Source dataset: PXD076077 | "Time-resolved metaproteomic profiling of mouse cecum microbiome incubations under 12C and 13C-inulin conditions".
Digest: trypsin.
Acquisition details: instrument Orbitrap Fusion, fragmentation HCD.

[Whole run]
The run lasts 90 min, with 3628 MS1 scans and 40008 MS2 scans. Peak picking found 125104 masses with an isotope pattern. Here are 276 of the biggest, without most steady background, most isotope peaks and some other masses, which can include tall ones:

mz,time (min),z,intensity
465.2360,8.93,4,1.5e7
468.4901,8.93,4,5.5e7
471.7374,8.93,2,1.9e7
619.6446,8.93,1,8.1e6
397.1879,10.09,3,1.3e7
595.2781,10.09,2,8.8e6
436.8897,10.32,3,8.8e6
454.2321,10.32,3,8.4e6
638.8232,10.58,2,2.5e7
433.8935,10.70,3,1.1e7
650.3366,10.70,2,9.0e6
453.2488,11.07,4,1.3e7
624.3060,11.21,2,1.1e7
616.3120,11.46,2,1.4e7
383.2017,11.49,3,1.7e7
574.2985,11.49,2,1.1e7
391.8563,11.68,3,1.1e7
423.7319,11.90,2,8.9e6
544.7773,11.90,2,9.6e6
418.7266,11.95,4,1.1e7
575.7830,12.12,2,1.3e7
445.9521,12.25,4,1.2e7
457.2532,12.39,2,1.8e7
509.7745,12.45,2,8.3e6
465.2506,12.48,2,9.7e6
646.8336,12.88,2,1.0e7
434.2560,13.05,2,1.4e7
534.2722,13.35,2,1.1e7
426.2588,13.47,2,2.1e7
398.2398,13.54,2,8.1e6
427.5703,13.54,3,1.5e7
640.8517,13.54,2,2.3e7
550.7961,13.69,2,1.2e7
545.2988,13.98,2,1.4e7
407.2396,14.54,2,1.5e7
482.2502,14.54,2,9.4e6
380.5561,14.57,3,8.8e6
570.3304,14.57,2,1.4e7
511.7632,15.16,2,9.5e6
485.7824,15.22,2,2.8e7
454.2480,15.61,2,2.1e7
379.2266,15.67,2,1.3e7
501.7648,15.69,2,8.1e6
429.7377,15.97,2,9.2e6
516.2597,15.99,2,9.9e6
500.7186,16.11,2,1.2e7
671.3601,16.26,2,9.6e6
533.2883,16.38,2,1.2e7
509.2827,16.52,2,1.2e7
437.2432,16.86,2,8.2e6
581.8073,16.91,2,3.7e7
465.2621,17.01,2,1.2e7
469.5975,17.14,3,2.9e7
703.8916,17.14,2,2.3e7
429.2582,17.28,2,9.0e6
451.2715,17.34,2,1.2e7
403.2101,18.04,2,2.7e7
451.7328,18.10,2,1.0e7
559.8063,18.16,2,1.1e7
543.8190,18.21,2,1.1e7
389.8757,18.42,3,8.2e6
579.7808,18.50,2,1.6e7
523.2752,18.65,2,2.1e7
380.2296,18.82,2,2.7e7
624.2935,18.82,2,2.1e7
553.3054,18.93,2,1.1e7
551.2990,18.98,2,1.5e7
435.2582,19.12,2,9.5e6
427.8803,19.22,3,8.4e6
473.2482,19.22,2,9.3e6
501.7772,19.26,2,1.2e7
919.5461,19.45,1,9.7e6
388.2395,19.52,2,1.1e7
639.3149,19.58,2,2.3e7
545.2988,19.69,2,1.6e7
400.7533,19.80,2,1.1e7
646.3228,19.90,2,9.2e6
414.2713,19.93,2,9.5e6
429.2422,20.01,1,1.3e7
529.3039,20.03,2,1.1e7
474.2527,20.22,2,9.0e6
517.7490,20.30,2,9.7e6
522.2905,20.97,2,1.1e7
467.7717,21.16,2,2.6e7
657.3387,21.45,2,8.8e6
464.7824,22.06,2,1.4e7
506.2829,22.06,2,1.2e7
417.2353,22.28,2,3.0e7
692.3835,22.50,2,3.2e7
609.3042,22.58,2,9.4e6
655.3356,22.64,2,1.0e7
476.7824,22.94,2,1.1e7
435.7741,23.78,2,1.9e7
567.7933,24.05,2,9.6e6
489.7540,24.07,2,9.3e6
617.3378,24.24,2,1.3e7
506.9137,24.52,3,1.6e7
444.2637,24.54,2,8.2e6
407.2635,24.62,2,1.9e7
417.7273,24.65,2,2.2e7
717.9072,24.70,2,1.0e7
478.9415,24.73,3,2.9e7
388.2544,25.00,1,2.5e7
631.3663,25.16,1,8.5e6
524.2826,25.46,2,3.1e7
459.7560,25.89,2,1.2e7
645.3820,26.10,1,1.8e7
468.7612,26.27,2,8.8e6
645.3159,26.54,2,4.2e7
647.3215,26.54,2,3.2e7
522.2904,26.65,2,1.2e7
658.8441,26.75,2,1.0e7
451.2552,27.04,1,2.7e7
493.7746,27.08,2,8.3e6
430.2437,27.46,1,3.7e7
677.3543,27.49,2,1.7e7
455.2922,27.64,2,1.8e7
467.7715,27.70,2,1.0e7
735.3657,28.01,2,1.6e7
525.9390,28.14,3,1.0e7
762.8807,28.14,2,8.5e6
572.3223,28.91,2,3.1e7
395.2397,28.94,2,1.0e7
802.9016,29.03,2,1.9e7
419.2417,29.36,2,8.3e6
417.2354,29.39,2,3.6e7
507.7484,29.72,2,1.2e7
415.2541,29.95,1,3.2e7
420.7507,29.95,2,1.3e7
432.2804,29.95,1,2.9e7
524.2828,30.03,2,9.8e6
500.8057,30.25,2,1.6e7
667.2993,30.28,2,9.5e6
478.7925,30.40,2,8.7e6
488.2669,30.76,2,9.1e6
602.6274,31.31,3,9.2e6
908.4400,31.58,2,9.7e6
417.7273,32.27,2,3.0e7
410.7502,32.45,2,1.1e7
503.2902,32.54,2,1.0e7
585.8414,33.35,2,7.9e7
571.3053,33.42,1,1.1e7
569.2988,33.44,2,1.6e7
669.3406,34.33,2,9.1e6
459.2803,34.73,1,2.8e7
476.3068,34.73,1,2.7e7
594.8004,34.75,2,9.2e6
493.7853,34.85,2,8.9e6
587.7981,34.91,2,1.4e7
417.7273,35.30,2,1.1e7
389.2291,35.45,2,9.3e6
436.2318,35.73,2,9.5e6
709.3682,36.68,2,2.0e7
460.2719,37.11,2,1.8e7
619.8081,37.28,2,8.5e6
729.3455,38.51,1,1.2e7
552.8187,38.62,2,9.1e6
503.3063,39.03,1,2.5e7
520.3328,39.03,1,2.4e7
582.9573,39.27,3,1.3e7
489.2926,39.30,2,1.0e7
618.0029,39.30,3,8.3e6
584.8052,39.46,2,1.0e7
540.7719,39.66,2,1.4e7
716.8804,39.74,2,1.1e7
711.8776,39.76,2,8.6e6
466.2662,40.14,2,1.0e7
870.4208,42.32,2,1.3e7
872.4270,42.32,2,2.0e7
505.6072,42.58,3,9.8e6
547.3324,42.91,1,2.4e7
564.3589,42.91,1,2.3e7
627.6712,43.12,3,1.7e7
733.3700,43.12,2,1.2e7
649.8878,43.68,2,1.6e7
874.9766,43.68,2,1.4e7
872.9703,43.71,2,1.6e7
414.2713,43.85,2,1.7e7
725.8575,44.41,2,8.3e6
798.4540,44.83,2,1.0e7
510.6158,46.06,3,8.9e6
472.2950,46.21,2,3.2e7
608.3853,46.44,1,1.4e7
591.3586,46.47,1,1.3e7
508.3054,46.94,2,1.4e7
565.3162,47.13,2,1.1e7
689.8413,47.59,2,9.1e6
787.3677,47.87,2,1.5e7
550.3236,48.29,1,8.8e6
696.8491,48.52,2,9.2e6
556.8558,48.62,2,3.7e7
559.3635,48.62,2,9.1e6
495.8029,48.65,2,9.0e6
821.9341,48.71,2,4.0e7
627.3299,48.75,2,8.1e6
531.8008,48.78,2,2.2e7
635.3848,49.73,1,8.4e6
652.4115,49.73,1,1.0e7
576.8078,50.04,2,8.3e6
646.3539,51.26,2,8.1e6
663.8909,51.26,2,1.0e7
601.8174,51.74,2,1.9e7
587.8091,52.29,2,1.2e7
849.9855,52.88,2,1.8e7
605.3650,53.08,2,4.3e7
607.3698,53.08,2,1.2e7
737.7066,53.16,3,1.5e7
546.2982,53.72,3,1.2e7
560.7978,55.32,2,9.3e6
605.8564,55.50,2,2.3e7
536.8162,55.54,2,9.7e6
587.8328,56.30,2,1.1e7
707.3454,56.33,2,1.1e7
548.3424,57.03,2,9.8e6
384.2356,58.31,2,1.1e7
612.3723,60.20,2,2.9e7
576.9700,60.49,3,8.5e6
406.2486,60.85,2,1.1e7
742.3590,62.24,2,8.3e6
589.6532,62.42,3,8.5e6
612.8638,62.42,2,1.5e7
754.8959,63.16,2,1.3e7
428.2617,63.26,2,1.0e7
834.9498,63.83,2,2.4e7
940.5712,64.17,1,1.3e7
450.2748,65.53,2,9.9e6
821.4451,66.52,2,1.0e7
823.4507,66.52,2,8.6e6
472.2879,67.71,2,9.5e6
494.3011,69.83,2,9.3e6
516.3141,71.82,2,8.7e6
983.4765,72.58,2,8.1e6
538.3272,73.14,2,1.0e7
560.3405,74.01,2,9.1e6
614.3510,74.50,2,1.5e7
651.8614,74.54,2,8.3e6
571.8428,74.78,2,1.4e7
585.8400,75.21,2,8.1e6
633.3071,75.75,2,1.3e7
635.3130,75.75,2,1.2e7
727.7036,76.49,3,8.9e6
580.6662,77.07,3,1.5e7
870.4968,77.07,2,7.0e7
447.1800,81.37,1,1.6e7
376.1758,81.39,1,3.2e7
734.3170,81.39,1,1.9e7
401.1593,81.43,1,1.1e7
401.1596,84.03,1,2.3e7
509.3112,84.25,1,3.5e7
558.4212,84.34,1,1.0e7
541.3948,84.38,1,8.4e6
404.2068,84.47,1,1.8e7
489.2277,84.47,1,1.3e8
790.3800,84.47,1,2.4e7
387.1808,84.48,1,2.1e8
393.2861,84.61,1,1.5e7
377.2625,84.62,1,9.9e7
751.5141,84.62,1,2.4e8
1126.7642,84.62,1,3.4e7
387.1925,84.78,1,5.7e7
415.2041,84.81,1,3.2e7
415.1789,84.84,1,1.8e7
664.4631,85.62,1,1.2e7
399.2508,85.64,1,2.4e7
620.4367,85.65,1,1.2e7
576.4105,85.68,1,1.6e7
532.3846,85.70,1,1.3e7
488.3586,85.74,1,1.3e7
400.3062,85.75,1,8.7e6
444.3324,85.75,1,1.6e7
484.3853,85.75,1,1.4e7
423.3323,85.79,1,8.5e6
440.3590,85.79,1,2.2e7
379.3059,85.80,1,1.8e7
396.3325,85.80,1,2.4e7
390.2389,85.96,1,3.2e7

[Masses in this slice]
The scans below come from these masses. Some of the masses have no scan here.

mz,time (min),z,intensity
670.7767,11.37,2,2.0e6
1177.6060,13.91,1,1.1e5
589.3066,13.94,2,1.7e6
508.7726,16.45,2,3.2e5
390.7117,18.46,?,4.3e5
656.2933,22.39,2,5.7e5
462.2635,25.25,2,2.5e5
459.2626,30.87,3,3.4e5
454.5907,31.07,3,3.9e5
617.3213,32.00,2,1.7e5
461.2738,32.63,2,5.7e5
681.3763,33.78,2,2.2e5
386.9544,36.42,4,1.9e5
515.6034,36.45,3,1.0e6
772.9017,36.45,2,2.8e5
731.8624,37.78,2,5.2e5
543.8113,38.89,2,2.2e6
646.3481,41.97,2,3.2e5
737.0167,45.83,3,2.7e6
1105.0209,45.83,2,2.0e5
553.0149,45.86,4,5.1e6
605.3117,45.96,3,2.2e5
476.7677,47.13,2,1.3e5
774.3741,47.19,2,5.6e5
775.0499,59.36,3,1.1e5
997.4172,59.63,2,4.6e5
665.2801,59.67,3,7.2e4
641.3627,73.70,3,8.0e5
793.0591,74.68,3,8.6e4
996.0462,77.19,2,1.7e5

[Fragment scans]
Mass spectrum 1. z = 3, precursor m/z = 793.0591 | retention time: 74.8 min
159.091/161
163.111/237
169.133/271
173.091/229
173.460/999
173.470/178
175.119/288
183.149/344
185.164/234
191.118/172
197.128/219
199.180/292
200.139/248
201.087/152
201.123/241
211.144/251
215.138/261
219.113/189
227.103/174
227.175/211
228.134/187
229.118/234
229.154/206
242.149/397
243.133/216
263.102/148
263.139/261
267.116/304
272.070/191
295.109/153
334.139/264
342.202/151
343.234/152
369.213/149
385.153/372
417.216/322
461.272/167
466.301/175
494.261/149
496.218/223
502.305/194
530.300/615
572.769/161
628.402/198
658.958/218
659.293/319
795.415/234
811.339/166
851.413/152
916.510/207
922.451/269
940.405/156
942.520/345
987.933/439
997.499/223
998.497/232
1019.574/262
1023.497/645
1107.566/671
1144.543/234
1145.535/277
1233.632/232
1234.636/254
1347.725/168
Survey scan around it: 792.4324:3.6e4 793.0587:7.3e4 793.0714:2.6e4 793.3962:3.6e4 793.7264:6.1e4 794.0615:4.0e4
Leading candidate: KLTYTQFDM[Oxidation]PLTAIEDFAEK
Posterior probability: 90%
Interpreted peaks: y4 494.261; y7 +IED 851.413; y8 +A 922.451; y9 +T 1023.497; y11 +PL 1233.632; b3 +KLT 343.234; b8 997.499; b9 +M[Oxidation] 1144.543; b9^2 572.769; b8 iso1 998.497; y11 iso1 1234.636

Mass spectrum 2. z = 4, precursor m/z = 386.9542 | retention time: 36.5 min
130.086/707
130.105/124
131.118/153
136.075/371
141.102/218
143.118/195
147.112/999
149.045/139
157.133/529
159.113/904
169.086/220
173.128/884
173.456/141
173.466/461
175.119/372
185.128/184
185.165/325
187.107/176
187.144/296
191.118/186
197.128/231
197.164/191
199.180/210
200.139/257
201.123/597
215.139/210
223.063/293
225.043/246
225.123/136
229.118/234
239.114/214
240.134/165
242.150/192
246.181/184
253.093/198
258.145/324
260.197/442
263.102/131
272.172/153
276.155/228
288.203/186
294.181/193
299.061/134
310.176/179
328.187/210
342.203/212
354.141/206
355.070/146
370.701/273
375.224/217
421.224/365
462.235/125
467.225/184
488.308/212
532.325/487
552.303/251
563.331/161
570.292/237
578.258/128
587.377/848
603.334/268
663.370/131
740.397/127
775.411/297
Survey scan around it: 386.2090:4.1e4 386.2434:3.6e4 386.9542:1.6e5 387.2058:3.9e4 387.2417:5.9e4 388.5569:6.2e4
Leading candidate: AKFDELTHDLVEK
Posterior probability: 99%
Interpreted peaks: y1 +K 147.112; y2 +E 276.155; y3 +V 375.224; y4 +L 488.308; y5 +D 603.334; y6 +H 740.397; y6^2 370.701; y7^2 +T 421.224; b2 +AK 200.139; b4 +FD 462.235; y1-NH3 130.086; y2-H2O 258.145; internal-DLV 328.187; internal-LVE 342.203; internal-THD 354.141; internal-LTHD 467.225

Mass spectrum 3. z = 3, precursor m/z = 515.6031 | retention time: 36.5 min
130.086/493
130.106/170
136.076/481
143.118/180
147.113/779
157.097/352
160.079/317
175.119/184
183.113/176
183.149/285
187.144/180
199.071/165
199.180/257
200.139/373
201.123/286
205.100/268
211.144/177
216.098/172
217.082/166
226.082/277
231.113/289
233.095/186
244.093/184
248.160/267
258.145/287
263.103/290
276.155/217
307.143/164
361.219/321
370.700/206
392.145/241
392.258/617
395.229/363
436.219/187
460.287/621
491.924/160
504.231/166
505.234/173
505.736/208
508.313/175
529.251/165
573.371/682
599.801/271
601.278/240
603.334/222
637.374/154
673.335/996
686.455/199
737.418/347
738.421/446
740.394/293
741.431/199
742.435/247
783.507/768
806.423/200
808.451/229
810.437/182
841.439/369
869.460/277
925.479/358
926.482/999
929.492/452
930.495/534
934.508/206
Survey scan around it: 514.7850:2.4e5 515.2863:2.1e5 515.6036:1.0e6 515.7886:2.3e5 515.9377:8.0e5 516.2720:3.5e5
Same neutral mass as scan 2, at another charge and at about the same time. Recurring here: scan 2's b2, y1, y2, y5, y6 and y6^2.
Leading candidate: AKFDELTHDLVEK
Posterior probability: 99%
Interpreted peaks: y1 +K 147.113; y2 +E 276.155; y5 +DLV 603.334; y6 +H 740.394; y6^2 370.700; y7 +T 841.439; y10^2 +DEL 599.801; y11^2 +F 673.335; y12^3 +K 491.924; b2 +AK 200.139; b9^2 529.251; y1-NH3 130.086; y2-H2O 258.145; b2-NH3 183.113; internal-FDE 392.145

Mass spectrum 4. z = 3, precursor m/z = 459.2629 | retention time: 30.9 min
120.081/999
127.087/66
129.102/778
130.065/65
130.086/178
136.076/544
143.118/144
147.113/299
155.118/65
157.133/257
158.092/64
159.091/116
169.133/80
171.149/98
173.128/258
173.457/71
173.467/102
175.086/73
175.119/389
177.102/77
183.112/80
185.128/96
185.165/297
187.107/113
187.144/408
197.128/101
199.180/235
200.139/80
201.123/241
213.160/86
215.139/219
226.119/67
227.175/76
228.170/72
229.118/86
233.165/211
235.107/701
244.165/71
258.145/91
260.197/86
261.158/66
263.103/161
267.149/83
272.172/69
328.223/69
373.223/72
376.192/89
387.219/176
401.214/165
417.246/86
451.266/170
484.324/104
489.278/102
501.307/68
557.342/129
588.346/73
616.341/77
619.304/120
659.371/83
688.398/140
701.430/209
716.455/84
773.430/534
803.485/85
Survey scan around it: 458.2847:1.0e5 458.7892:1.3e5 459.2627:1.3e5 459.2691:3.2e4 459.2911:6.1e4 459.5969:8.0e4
Leading candidate: unknown

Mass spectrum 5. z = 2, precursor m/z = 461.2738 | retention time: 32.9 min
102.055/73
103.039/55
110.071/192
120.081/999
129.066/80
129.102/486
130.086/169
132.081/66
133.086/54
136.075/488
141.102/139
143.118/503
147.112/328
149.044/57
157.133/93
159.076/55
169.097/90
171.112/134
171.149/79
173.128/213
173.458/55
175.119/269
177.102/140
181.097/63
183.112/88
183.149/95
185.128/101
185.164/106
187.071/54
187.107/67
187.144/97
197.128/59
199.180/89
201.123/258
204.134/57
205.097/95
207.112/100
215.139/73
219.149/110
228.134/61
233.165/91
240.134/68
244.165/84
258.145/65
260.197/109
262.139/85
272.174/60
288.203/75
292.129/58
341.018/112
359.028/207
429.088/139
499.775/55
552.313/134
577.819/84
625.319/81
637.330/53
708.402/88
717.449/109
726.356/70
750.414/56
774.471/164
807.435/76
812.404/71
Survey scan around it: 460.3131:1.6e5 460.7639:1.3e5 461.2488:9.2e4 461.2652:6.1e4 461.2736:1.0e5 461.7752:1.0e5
Leading candidate: FGSASVLLK
Posterior probability: 98%
Interpreted peaks: y1 +K 147.112; y2 +L 260.197; y7 717.449; y8 +G 774.471; b2 +FG 205.097; b3 +S 292.129; y1-H2O 129.102; y1-NH3 130.086; a2 177.102; internal-ASV-H2O 240.134; internal-ASV 258.145; immonium F 120.081

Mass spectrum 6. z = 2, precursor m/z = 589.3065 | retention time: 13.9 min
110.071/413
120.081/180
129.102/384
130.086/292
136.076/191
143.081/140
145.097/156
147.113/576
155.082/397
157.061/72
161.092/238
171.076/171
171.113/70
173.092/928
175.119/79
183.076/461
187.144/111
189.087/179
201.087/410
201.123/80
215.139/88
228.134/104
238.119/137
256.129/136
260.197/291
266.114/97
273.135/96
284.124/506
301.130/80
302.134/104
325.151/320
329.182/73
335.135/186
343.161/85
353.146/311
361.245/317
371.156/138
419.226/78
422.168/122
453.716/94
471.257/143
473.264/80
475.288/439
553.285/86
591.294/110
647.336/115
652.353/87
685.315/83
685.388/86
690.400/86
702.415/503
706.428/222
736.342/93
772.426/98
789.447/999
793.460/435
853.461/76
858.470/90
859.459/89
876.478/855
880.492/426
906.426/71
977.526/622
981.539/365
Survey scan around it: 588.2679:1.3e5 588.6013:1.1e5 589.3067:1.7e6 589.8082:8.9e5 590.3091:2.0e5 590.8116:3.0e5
Leading candidate: EATSSNLNTLK
Posterior probability: 99%
Interpreted peaks: y1 +K 147.113; y2 +L 260.197; y3 +T 361.245; y4 +N 475.288; y6 +NL 702.415; y7 +S 789.447; y8 +S 876.478; y9 +T 977.526; b2 +EA 201.087; b3 +T 302.134; y1-H2O 129.102; y1-NH3 130.086; y6-NH3 685.388; y7-NH3 772.426; y8-H2O 858.470; y8-NH3 859.459; b2-H2O 183.076; b3-H2O 284.124; b4-H2O 371.156; b7-H2O 685.315; a2 173.092; internal-TS-CO 161.092; internal-TS-H2O 171.076; internal-TL-CO 187.144; internal-TS 189.087; internal-TL 215.139; internal-NL 228.134; internal-LNT 329.182

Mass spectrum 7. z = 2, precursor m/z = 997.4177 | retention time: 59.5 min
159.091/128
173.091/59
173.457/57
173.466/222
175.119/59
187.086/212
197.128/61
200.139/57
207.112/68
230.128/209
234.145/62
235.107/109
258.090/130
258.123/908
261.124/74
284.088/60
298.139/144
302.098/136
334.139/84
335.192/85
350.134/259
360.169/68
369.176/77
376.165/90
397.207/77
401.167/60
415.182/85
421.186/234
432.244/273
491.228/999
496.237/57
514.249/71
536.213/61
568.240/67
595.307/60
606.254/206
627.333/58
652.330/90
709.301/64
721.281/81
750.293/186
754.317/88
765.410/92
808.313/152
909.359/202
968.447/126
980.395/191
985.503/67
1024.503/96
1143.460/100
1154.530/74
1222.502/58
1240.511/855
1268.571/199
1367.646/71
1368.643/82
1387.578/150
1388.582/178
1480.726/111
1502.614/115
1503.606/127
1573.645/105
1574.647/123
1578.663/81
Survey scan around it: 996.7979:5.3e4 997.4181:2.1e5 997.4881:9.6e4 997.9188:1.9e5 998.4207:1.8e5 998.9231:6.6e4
Leading candidate: AWYADFPYATSDDPC[Carbamidomethyl]SK
Posterior probability: 99%
Interpreted peaks: y2 +SK 234.145; y4 +PC[Carbamidomethyl] 491.228; y5 +D 606.254; y6 +D 721.281; y7 +S 808.313; y8 +T 909.359; y9 +A 980.395; y10 +Y 1143.460; y11 +P 1240.511; y12 +F 1387.578; y13 +D 1502.614; y14 +A 1573.645; b2 +AW 258.123; b3 +Y 421.186; b6 +ADF 754.317; b12 1388.582; b13 +D 1503.606; y3-H2O 376.165; y11-H2O 1222.502; a2 230.128; internal-AT 173.091; internal-YA-CO 207.112; internal-YA 235.107; internal-PC[Carbamidomethyl] 258.090; internal-PY 261.124; internal-ADF 334.139; internal-YAD 350.134; internal-WYAD 536.213; immonium W 159.091; y14 iso1 1574.647

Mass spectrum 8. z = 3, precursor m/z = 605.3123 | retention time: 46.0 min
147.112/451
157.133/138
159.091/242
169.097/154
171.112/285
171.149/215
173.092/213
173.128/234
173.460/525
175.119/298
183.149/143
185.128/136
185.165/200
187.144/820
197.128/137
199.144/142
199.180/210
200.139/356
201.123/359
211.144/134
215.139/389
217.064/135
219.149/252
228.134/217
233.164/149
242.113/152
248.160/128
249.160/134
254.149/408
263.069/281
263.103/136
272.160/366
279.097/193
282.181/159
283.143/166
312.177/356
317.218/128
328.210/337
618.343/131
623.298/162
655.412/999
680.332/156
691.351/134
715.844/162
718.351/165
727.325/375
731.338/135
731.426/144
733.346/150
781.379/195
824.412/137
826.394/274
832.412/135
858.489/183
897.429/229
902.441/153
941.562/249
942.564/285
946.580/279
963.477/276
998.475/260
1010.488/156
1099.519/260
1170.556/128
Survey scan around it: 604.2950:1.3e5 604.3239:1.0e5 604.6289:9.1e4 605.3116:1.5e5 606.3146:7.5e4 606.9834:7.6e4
Leading candidate: GITITSAATTAVWNDHR
Posterior probability: 99%
Interpreted peaks: y1 +R 175.119; y2 +H 312.177; y5 +WND 727.325; y6 +V 826.394; y7 +A 897.429; y8 +T 998.475; y9 +T 1099.519; y10 +A 1170.556; b2 +GI 171.112; b3 +T 272.160; b3-H2O 254.149; immonium W 159.091

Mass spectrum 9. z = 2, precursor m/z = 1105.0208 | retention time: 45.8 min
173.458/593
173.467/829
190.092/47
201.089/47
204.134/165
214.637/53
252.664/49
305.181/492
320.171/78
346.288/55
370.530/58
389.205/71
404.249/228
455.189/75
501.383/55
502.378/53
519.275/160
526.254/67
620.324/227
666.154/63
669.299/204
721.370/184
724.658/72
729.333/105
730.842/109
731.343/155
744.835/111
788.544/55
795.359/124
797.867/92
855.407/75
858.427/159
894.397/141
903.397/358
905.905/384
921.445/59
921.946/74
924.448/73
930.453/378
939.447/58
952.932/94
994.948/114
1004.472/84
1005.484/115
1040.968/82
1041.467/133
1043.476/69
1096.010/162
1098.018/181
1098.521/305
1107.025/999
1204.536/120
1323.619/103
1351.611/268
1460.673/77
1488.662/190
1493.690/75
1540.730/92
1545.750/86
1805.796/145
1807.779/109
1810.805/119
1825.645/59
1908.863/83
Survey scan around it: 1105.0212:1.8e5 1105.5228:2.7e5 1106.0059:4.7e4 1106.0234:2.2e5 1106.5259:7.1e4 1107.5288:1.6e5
Leading candidate: FSDYRPQFYFHTTDVTGK
Posterior probability: 99%
Interpreted peaks: y2 +GK 204.134; y3 +T 305.181; y4 +V 404.249; y5 +D 519.275; y6 +T 620.324; y7 +T 721.370; y8 +H 858.427; y13 1540.730; y15^2 +YR 930.453; b5 669.299; b8 +PQF 1041.467; b9 +Y 1204.536; b10 +F 1351.611; b11 +H 1488.662; b11^2 744.835; b12^2 +T 795.359; b14 +TD 1805.796; b14^2 903.397; b15^2 +V 952.932; y15-H2O^2 921.445; y15-NH3^2 921.946; b16-NH3^2 994.948; a10 1323.619; a11 1460.673; p-H2O^2 1096.010; internal-YR 320.171; internal-HTTD 455.189

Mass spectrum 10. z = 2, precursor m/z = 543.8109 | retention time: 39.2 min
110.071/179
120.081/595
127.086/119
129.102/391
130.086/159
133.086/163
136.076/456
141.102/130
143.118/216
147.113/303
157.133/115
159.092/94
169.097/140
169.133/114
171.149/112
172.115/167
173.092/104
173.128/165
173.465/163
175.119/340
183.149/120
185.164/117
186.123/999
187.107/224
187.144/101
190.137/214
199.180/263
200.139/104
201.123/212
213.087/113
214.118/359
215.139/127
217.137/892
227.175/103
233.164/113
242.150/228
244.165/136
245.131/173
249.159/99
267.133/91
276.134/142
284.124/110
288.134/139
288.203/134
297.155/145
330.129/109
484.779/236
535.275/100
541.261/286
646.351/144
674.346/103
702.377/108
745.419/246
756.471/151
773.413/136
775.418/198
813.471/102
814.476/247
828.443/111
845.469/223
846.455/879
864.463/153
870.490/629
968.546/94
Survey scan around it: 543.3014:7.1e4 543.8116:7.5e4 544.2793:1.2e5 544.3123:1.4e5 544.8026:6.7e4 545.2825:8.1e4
Leading candidate: NVGPIEDVIK at M+3
Posterior probability: 60%
Lower-ranked matches: anything else (40%)
Interpreted peaks: y1 +K 147.113; y7 813.471; y8 +G 870.490; b2 +NV 214.118; y1-H2O 129.102; y1-NH3 130.086; a2 186.123; y7 iso1 814.476

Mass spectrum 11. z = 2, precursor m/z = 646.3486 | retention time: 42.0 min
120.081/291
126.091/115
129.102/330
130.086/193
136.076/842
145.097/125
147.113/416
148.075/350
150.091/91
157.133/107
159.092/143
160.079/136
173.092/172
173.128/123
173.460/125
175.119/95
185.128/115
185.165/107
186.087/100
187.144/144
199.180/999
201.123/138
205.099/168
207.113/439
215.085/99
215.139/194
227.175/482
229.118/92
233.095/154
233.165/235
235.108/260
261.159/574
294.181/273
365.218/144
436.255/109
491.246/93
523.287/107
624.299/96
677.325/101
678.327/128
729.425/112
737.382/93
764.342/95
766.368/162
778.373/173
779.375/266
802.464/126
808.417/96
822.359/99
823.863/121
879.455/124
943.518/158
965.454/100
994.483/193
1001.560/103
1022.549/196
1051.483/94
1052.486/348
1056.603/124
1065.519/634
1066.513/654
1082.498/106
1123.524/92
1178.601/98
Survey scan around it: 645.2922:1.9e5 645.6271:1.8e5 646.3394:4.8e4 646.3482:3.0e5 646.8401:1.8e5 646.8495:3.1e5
Leading candidate: unassigned

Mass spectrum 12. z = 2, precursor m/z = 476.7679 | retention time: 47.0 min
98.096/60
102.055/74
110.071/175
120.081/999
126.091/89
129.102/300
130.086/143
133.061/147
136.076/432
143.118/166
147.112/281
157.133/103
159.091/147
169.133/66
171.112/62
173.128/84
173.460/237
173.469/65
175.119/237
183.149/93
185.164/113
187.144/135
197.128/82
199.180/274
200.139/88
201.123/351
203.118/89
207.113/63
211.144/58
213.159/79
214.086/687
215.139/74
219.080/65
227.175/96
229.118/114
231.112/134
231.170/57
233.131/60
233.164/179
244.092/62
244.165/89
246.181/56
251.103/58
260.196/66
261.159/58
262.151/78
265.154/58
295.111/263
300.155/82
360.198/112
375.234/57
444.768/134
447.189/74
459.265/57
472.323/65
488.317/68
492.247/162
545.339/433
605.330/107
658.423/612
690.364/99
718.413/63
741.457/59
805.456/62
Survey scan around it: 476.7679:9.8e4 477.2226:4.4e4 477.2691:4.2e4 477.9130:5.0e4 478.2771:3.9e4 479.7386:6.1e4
Leading candidate: FM[Oxidation]IGLISR
Posterior probability: 99%
Interpreted peaks: y1 +R 175.119; y2 +S 262.151; y3 +I 375.234; y4 +L 488.317; y5 +G 545.339; y6 +I 658.423; y7 +M[Oxidation] 805.456; b2 +FM[Oxidation] 295.111; y7-CH4SO 741.457; b2-CH4SO 231.112; p-CH4SO^2 444.768; immonium F 120.081

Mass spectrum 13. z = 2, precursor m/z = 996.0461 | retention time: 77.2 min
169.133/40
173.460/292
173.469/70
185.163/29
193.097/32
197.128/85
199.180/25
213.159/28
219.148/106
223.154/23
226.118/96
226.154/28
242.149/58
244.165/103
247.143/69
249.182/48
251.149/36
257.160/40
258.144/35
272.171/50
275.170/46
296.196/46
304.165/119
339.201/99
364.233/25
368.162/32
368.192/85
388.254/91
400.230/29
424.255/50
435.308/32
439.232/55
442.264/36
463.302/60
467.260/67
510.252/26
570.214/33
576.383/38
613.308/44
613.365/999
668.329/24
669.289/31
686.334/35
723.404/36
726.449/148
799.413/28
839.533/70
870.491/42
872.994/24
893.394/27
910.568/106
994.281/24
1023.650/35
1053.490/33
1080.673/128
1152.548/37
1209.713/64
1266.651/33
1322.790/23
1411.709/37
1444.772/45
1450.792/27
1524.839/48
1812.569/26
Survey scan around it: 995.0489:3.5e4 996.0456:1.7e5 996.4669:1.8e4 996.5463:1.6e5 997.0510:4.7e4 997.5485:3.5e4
Leading candidate: VFGYSDLEGLALIPQLQK
Posterior probability: 99%
Interpreted peaks: y2 +QK 275.170; y3 +L 388.254; y5 +PQ 613.365; y6 +I 726.449; y7 +L 839.533; y8 +A 910.568; y9 +L 1023.650; y10 +G 1080.673; y11 +E 1209.713; y12 +L 1322.790; b2 +VF 247.143; b3 +G 304.165; b6 +YSD 669.289; b11 1152.548; y2-H2O 257.160; y2-NH3 258.144; b8-H2O 893.394; a2 219.148; internal-PQ 226.118; internal-QL 242.149; internal-IPQ 339.201; internal-FGY 368.162; internal-PQLQ 467.260

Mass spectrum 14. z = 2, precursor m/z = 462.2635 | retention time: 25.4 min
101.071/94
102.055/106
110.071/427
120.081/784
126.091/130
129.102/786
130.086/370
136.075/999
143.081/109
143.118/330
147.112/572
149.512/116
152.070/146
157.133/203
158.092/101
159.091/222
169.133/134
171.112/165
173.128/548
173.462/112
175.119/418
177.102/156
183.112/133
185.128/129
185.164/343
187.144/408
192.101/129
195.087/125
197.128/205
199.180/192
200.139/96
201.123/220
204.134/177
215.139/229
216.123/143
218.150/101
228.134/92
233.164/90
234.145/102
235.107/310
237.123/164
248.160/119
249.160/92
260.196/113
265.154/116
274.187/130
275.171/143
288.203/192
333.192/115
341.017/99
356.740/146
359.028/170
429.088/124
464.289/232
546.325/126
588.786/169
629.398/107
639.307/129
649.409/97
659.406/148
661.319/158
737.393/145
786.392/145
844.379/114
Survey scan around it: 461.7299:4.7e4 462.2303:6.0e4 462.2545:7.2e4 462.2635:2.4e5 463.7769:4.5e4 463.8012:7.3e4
Leading candidate: YTITGIAGK
Posterior probability: 99%
Interpreted peaks: y1 +K 147.112; y2 +G 204.134; y3 +A 275.171; y6 +TGI 546.325; y7 +I 659.406; y1-H2O 129.102; y1-NH3 130.086; y6-NH3^2 265.154; a2 237.123; immonium Y 136.075

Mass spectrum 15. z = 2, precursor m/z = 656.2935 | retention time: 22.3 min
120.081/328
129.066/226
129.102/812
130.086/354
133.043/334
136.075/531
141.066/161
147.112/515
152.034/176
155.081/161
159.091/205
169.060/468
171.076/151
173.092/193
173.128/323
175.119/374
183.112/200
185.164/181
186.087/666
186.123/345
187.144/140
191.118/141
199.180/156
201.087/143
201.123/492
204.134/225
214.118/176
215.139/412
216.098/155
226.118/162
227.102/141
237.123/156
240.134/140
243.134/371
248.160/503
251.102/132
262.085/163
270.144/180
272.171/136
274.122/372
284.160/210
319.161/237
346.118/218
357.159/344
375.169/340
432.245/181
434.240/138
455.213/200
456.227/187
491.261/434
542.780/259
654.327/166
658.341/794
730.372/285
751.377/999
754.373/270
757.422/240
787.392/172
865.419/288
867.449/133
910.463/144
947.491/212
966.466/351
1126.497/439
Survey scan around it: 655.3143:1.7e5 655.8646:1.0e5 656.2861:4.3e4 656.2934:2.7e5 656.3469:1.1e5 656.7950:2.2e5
Leading candidate: GQC[Carbamidomethyl]TNPYGWTK
Posterior probability: 99%
Interpreted peaks: y1 +K 147.112; y2 +T 248.160; y3 +W 434.240; y4 +G 491.261; y5 +Y 654.327; y6 +P 751.377; y7 +N 865.419; y8 +T 966.466; y9 +C[Carbamidomethyl] 1126.497; b2 +GQ 186.087; b3 +C[Carbamidomethyl] 346.118; y1-H2O 129.102; y1-NH3 130.086; b2-NH3 169.060; internal-NPY 375.169; immonium C(cam) 133.043; immonium Y 136.075; immonium W 159.091

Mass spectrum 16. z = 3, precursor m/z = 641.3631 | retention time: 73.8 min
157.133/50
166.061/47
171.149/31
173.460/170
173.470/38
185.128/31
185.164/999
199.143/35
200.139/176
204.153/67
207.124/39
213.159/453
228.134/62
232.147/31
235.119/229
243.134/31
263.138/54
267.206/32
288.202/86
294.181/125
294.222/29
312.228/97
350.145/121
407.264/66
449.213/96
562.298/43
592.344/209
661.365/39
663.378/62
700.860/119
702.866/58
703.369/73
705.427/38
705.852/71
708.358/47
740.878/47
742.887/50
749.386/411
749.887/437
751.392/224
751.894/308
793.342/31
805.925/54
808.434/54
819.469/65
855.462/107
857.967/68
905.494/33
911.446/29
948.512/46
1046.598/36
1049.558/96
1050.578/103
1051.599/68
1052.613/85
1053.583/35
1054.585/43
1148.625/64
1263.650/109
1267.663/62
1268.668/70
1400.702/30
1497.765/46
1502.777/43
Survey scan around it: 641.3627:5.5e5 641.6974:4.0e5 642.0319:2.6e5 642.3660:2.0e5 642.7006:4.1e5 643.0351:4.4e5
Leading candidate: LVVLPHDVTENIGQLFK
Posterior probability: 65%
Lower-ranked matches: LVVLPHDVTENLGQLFK (35%)
The I/L forms fit the peaks equally well.
Interpreted peaks (top candidate): y2 +FK 294.181; y3 +L 407.264; y5 +GQ 592.344; y6 +I 705.427; y7 +N 819.469; y8 +E 948.512; y9 +T 1049.558; y10 +V 1148.625; y11 +D 1263.650; y12 +H 1400.702; y12^2 700.860; y13 +P 1497.765; y13^2 749.386; y14^2 +L 805.925; y15^2 +V 855.462; b2 +LV 213.159; b3 +V 312.228; y13-NH3^2 740.878; a2 185.164; internal-VV-CO 171.149; internal-VV 199.143; internal-NI-CO 200.139; internal-PH-CO 207.124; internal-NI 228.134; internal-PH 235.119; internal-PHD 350.145; internal-PHDV 449.213; y13^2 iso1 749.887

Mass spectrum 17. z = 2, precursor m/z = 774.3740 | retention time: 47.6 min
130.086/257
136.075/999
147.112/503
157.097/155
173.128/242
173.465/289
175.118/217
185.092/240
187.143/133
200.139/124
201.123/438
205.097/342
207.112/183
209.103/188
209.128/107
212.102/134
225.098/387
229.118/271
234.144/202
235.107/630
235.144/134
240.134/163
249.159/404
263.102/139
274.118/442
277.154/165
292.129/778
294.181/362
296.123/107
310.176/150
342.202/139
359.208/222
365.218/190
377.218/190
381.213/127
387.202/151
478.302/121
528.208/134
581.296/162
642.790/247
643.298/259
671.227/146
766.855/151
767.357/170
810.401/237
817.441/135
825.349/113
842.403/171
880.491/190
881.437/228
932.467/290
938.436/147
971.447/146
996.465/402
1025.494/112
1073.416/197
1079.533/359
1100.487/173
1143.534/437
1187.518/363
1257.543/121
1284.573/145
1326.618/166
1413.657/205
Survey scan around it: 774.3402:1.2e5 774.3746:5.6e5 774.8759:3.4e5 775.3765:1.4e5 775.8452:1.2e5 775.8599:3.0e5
Leading candidate: FGSLFDATQTM[Oxidation]VSK
Posterior probability: 99%
Interpreted peaks: y1 +K 147.112; y2 +S 234.144; y5 +TM[Oxidation]V 581.296; y7 +TQ 810.401; y8 +A 881.437; y9 +D 996.465; y10 +F 1143.534; b2 +FG 205.097; b3 +S 292.129; y1-NH3 130.086; y8-CH4SO 817.441; y9-CH4SO 932.467; y10-CH4SO 1079.533; y12-NH3 1326.618; b3-H2O 274.118; b4-H2O 387.202
Looks chimeric with: DFPSEEAQFDAYK, 2+, precursor 773.84. Ions: b2 263.102; y2 310.176; y3 381.213; y7 842.403; y8 971.447; y9 1100.487; y10 1187.518; y11 1284.573

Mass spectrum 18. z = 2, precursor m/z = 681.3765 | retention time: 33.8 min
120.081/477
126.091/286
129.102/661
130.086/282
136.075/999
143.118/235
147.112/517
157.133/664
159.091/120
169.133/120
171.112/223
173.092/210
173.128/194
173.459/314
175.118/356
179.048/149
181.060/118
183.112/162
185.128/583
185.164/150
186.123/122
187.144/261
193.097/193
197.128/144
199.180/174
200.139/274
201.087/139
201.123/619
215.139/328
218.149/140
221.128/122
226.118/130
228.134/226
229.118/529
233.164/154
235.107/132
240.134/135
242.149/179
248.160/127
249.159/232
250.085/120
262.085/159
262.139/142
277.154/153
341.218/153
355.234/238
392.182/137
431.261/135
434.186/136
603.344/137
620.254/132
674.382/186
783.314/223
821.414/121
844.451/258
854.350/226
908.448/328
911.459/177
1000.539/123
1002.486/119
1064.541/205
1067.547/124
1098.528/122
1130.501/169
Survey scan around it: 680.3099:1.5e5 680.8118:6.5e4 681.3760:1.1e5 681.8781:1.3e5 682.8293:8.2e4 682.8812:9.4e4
Leading candidate: AILGVSM[Oxidation]ATAAAAAK
Posterior probability: 99%
Interpreted peaks: y1 +K 147.112; y2 +A 218.149; y5 +AAA 431.261; y7 +TA 603.344; y8 +A 674.382; y9 +M[Oxidation] 821.414; y10 +S 908.448; y12 +GV 1064.541; b2 +AI 185.128; b4 +LG 355.234; y1-H2O 129.102; y1-NH3 130.086; y2-H2O 200.139; y2-NH3 201.123; y10-CH4SO 844.451; y12-CH4SO 1000.539; a2 157.133

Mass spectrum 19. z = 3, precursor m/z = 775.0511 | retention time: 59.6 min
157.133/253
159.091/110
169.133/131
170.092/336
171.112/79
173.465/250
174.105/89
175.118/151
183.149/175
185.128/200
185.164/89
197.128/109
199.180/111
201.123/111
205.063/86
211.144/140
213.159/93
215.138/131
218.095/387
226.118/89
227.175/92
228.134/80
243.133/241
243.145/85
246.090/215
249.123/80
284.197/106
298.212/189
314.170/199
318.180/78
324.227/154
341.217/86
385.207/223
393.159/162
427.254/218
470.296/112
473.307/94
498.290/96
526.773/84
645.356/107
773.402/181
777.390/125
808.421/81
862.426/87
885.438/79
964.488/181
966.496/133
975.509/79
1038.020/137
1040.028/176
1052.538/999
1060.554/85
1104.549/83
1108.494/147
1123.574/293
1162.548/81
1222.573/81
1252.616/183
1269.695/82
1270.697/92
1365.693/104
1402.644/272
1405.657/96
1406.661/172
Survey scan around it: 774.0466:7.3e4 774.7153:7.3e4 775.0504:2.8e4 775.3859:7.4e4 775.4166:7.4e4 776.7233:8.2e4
Leading candidate: NMFGLLNKPGYEDLHDDLTK at M+3
Posterior probability: 60%
Lower-ranked matches: anything else (40%)
Interpreted peaks: y12 1402.644; y17^2 964.488; y18^2 +F 1038.020; b2 +NM 246.090; b3 +F 393.159; a2 218.095

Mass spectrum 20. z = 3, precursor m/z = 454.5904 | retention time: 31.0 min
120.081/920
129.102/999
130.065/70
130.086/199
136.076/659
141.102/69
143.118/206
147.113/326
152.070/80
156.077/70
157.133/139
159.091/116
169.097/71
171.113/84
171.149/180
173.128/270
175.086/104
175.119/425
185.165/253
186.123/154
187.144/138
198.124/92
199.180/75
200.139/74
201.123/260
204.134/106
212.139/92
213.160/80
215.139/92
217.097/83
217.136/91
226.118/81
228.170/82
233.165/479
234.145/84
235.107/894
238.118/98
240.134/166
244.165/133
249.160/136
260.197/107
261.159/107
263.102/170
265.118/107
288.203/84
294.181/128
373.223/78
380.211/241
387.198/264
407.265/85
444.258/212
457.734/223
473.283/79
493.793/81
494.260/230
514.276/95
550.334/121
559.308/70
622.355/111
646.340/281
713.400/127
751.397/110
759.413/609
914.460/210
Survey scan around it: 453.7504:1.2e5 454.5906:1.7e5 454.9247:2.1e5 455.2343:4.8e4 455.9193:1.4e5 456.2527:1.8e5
Leading candidate: DFIVKPFKPDR
Posterior probability: 99%
Interpreted peaks: y1 +R 175.119; y3 +PD 387.198; y6 +PFK 759.413; y6^2 380.211; y7^2 +K 444.258; y8^2 +V 493.793; y9^2 +I 550.334; b2 +DF 263.102; a2 235.107; internal-KPF 373.223; immonium F 120.081

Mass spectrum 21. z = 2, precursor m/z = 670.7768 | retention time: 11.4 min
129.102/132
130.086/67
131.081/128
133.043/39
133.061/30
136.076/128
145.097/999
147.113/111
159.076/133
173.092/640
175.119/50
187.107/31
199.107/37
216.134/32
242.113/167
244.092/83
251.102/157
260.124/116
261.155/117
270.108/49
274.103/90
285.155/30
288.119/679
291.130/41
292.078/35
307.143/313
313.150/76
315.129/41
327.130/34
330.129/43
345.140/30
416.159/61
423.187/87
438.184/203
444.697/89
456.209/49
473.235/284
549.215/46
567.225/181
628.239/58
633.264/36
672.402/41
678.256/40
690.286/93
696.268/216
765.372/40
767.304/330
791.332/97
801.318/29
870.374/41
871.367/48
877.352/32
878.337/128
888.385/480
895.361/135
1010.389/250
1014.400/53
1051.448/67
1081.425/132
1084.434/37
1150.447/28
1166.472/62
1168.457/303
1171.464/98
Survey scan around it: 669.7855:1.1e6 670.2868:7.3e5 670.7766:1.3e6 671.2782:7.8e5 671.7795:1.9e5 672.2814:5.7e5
Leading candidate: TASADQAEEMC[Carbamidomethyl]K
Posterior probability: 99%
Interpreted peaks: y1 +K 147.113; y2 +C[Carbamidomethyl] 307.143; y3 +M 438.184; y4 +E 567.225; y5 +E 696.268; y6 +A 767.304; y7 +Q 895.361; y8 +D 1010.389; y9 +A 1081.425; y10 +S 1168.457; b2 +TA 173.092; b3 +S 260.124; y1-H2O 129.102; y1-NH3 130.086; y4-H2O 549.215; y5-H2O 678.256; y7-H2O 877.352; y7-NH3 878.337; y10-H2O 1150.447; b3-H2O 242.113; b4-H2O 313.150; a2 145.097; internal-AS-CO 131.081; internal-AS 159.076; internal-DQ 244.092; internal-SAD 274.103; internal-MC[Carbamidomethyl] 292.078; internal-ADQ 315.129; internal-AEE 330.129; internal-ASAD 345.140; immonium C(cam) 133.043

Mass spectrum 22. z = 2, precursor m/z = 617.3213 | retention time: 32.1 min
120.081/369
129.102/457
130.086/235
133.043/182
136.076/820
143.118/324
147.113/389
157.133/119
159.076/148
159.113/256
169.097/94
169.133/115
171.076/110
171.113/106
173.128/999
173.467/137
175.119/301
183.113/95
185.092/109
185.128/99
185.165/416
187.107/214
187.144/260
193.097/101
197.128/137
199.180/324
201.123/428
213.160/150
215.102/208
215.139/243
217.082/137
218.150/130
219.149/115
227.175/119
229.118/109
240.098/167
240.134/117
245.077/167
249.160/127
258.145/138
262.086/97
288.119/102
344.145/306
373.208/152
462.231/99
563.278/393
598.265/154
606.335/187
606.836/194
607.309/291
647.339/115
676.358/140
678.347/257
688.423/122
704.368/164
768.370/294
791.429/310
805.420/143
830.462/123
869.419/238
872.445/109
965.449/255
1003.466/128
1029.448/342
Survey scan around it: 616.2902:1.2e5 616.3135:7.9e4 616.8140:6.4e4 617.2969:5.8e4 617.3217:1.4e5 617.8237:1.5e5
Leading candidate: VDEVLAPYAEK
Posterior probability: 99%
Interpreted peaks: y1 +K 147.113; y5 607.309; y6 +A 678.347; y7 +L 791.429; b2 +VD 215.102; b3 +E 344.145; y1-H2O 129.102; y1-NH3 130.086; y2-H2O 258.145; a2 187.107; immonium Y 136.076

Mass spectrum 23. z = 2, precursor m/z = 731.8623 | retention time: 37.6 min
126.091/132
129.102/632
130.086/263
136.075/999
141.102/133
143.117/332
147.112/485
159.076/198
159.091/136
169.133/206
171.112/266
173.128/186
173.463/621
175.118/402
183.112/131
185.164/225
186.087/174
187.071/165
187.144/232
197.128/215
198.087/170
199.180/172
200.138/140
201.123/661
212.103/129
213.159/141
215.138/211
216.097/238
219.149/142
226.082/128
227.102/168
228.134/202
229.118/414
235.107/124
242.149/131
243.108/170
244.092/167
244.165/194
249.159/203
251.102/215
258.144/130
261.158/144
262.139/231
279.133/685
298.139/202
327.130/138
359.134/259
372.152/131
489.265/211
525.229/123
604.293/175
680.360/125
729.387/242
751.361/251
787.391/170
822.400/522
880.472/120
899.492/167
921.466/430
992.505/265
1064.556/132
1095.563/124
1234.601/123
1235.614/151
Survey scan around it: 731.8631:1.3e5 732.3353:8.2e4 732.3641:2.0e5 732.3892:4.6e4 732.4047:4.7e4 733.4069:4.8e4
Leading candidate: VAGNAEVAFDNIDK
Posterior probability: 98%
Interpreted peaks: y1 +K 147.112; y2 +D 262.139; y4 +NI 489.265; y5 +D 604.293; y6 +F 751.361; y7 +A 822.400; y8 +V 921.466; b2 +VA 171.112; b3 +G 228.134; y1-H2O 129.102; y1-NH3 130.086; b6-NH3 525.229; a2 143.117; a3 200.138; internal-AGN 243.108; internal-GNAE 372.152

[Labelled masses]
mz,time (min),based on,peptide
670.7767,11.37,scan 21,TASADQAEEMC[Carbamidomethyl]K
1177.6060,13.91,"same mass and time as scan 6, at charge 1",EATSSNLNTLK
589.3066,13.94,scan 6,EATSSNLNTLK
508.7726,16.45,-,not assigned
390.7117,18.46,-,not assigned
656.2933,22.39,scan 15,GQC[Carbamidomethyl]TNPYGWTK
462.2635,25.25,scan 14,YTITGIAGK
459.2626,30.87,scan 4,not assigned
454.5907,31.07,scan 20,DFIVKPFKPDR
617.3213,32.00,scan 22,VDEVLAPYAEK
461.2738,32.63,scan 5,FGSASVLLK
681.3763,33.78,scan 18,AILGVSM[Oxidation]ATAAAAAK
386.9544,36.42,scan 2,AKFDELTHDLVEK
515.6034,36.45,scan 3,AKFDELTHDLVEK
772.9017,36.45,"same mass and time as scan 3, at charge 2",AKFDELTHDLVEK
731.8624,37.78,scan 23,VAGNAEVAFDNIDK
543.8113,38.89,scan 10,NVGPIEDVIK at M+3 (uncertain)
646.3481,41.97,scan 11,not assigned
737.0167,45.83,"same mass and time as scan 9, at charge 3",FSDYRPQFYFHTTDVTGK
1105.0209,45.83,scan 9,FSDYRPQFYFHTTDVTGK
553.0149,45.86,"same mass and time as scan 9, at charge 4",FSDYRPQFYFHTTDVTGK
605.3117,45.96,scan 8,GITITSAATTAVWNDHR
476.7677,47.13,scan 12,FM[Oxidation]IGLISR
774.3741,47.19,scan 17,FGSLFDATQTM[Oxidation]VSK
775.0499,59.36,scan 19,NMFGLLNKPGYEDLHDDLTK at M+3 (uncertain)
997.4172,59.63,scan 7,AWYADFPYATSDDPC[Carbamidomethyl]SK
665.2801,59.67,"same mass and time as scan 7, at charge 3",AWYADFPYATSDDPC[Carbamidomethyl]SK
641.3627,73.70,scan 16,LVVLPHDVTENIGQLFK (I or L uncertain)
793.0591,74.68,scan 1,KLTYTQFDM[Oxidation]PLTAIEDFAEK
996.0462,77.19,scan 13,VFGYSDLEGLALIPQLQK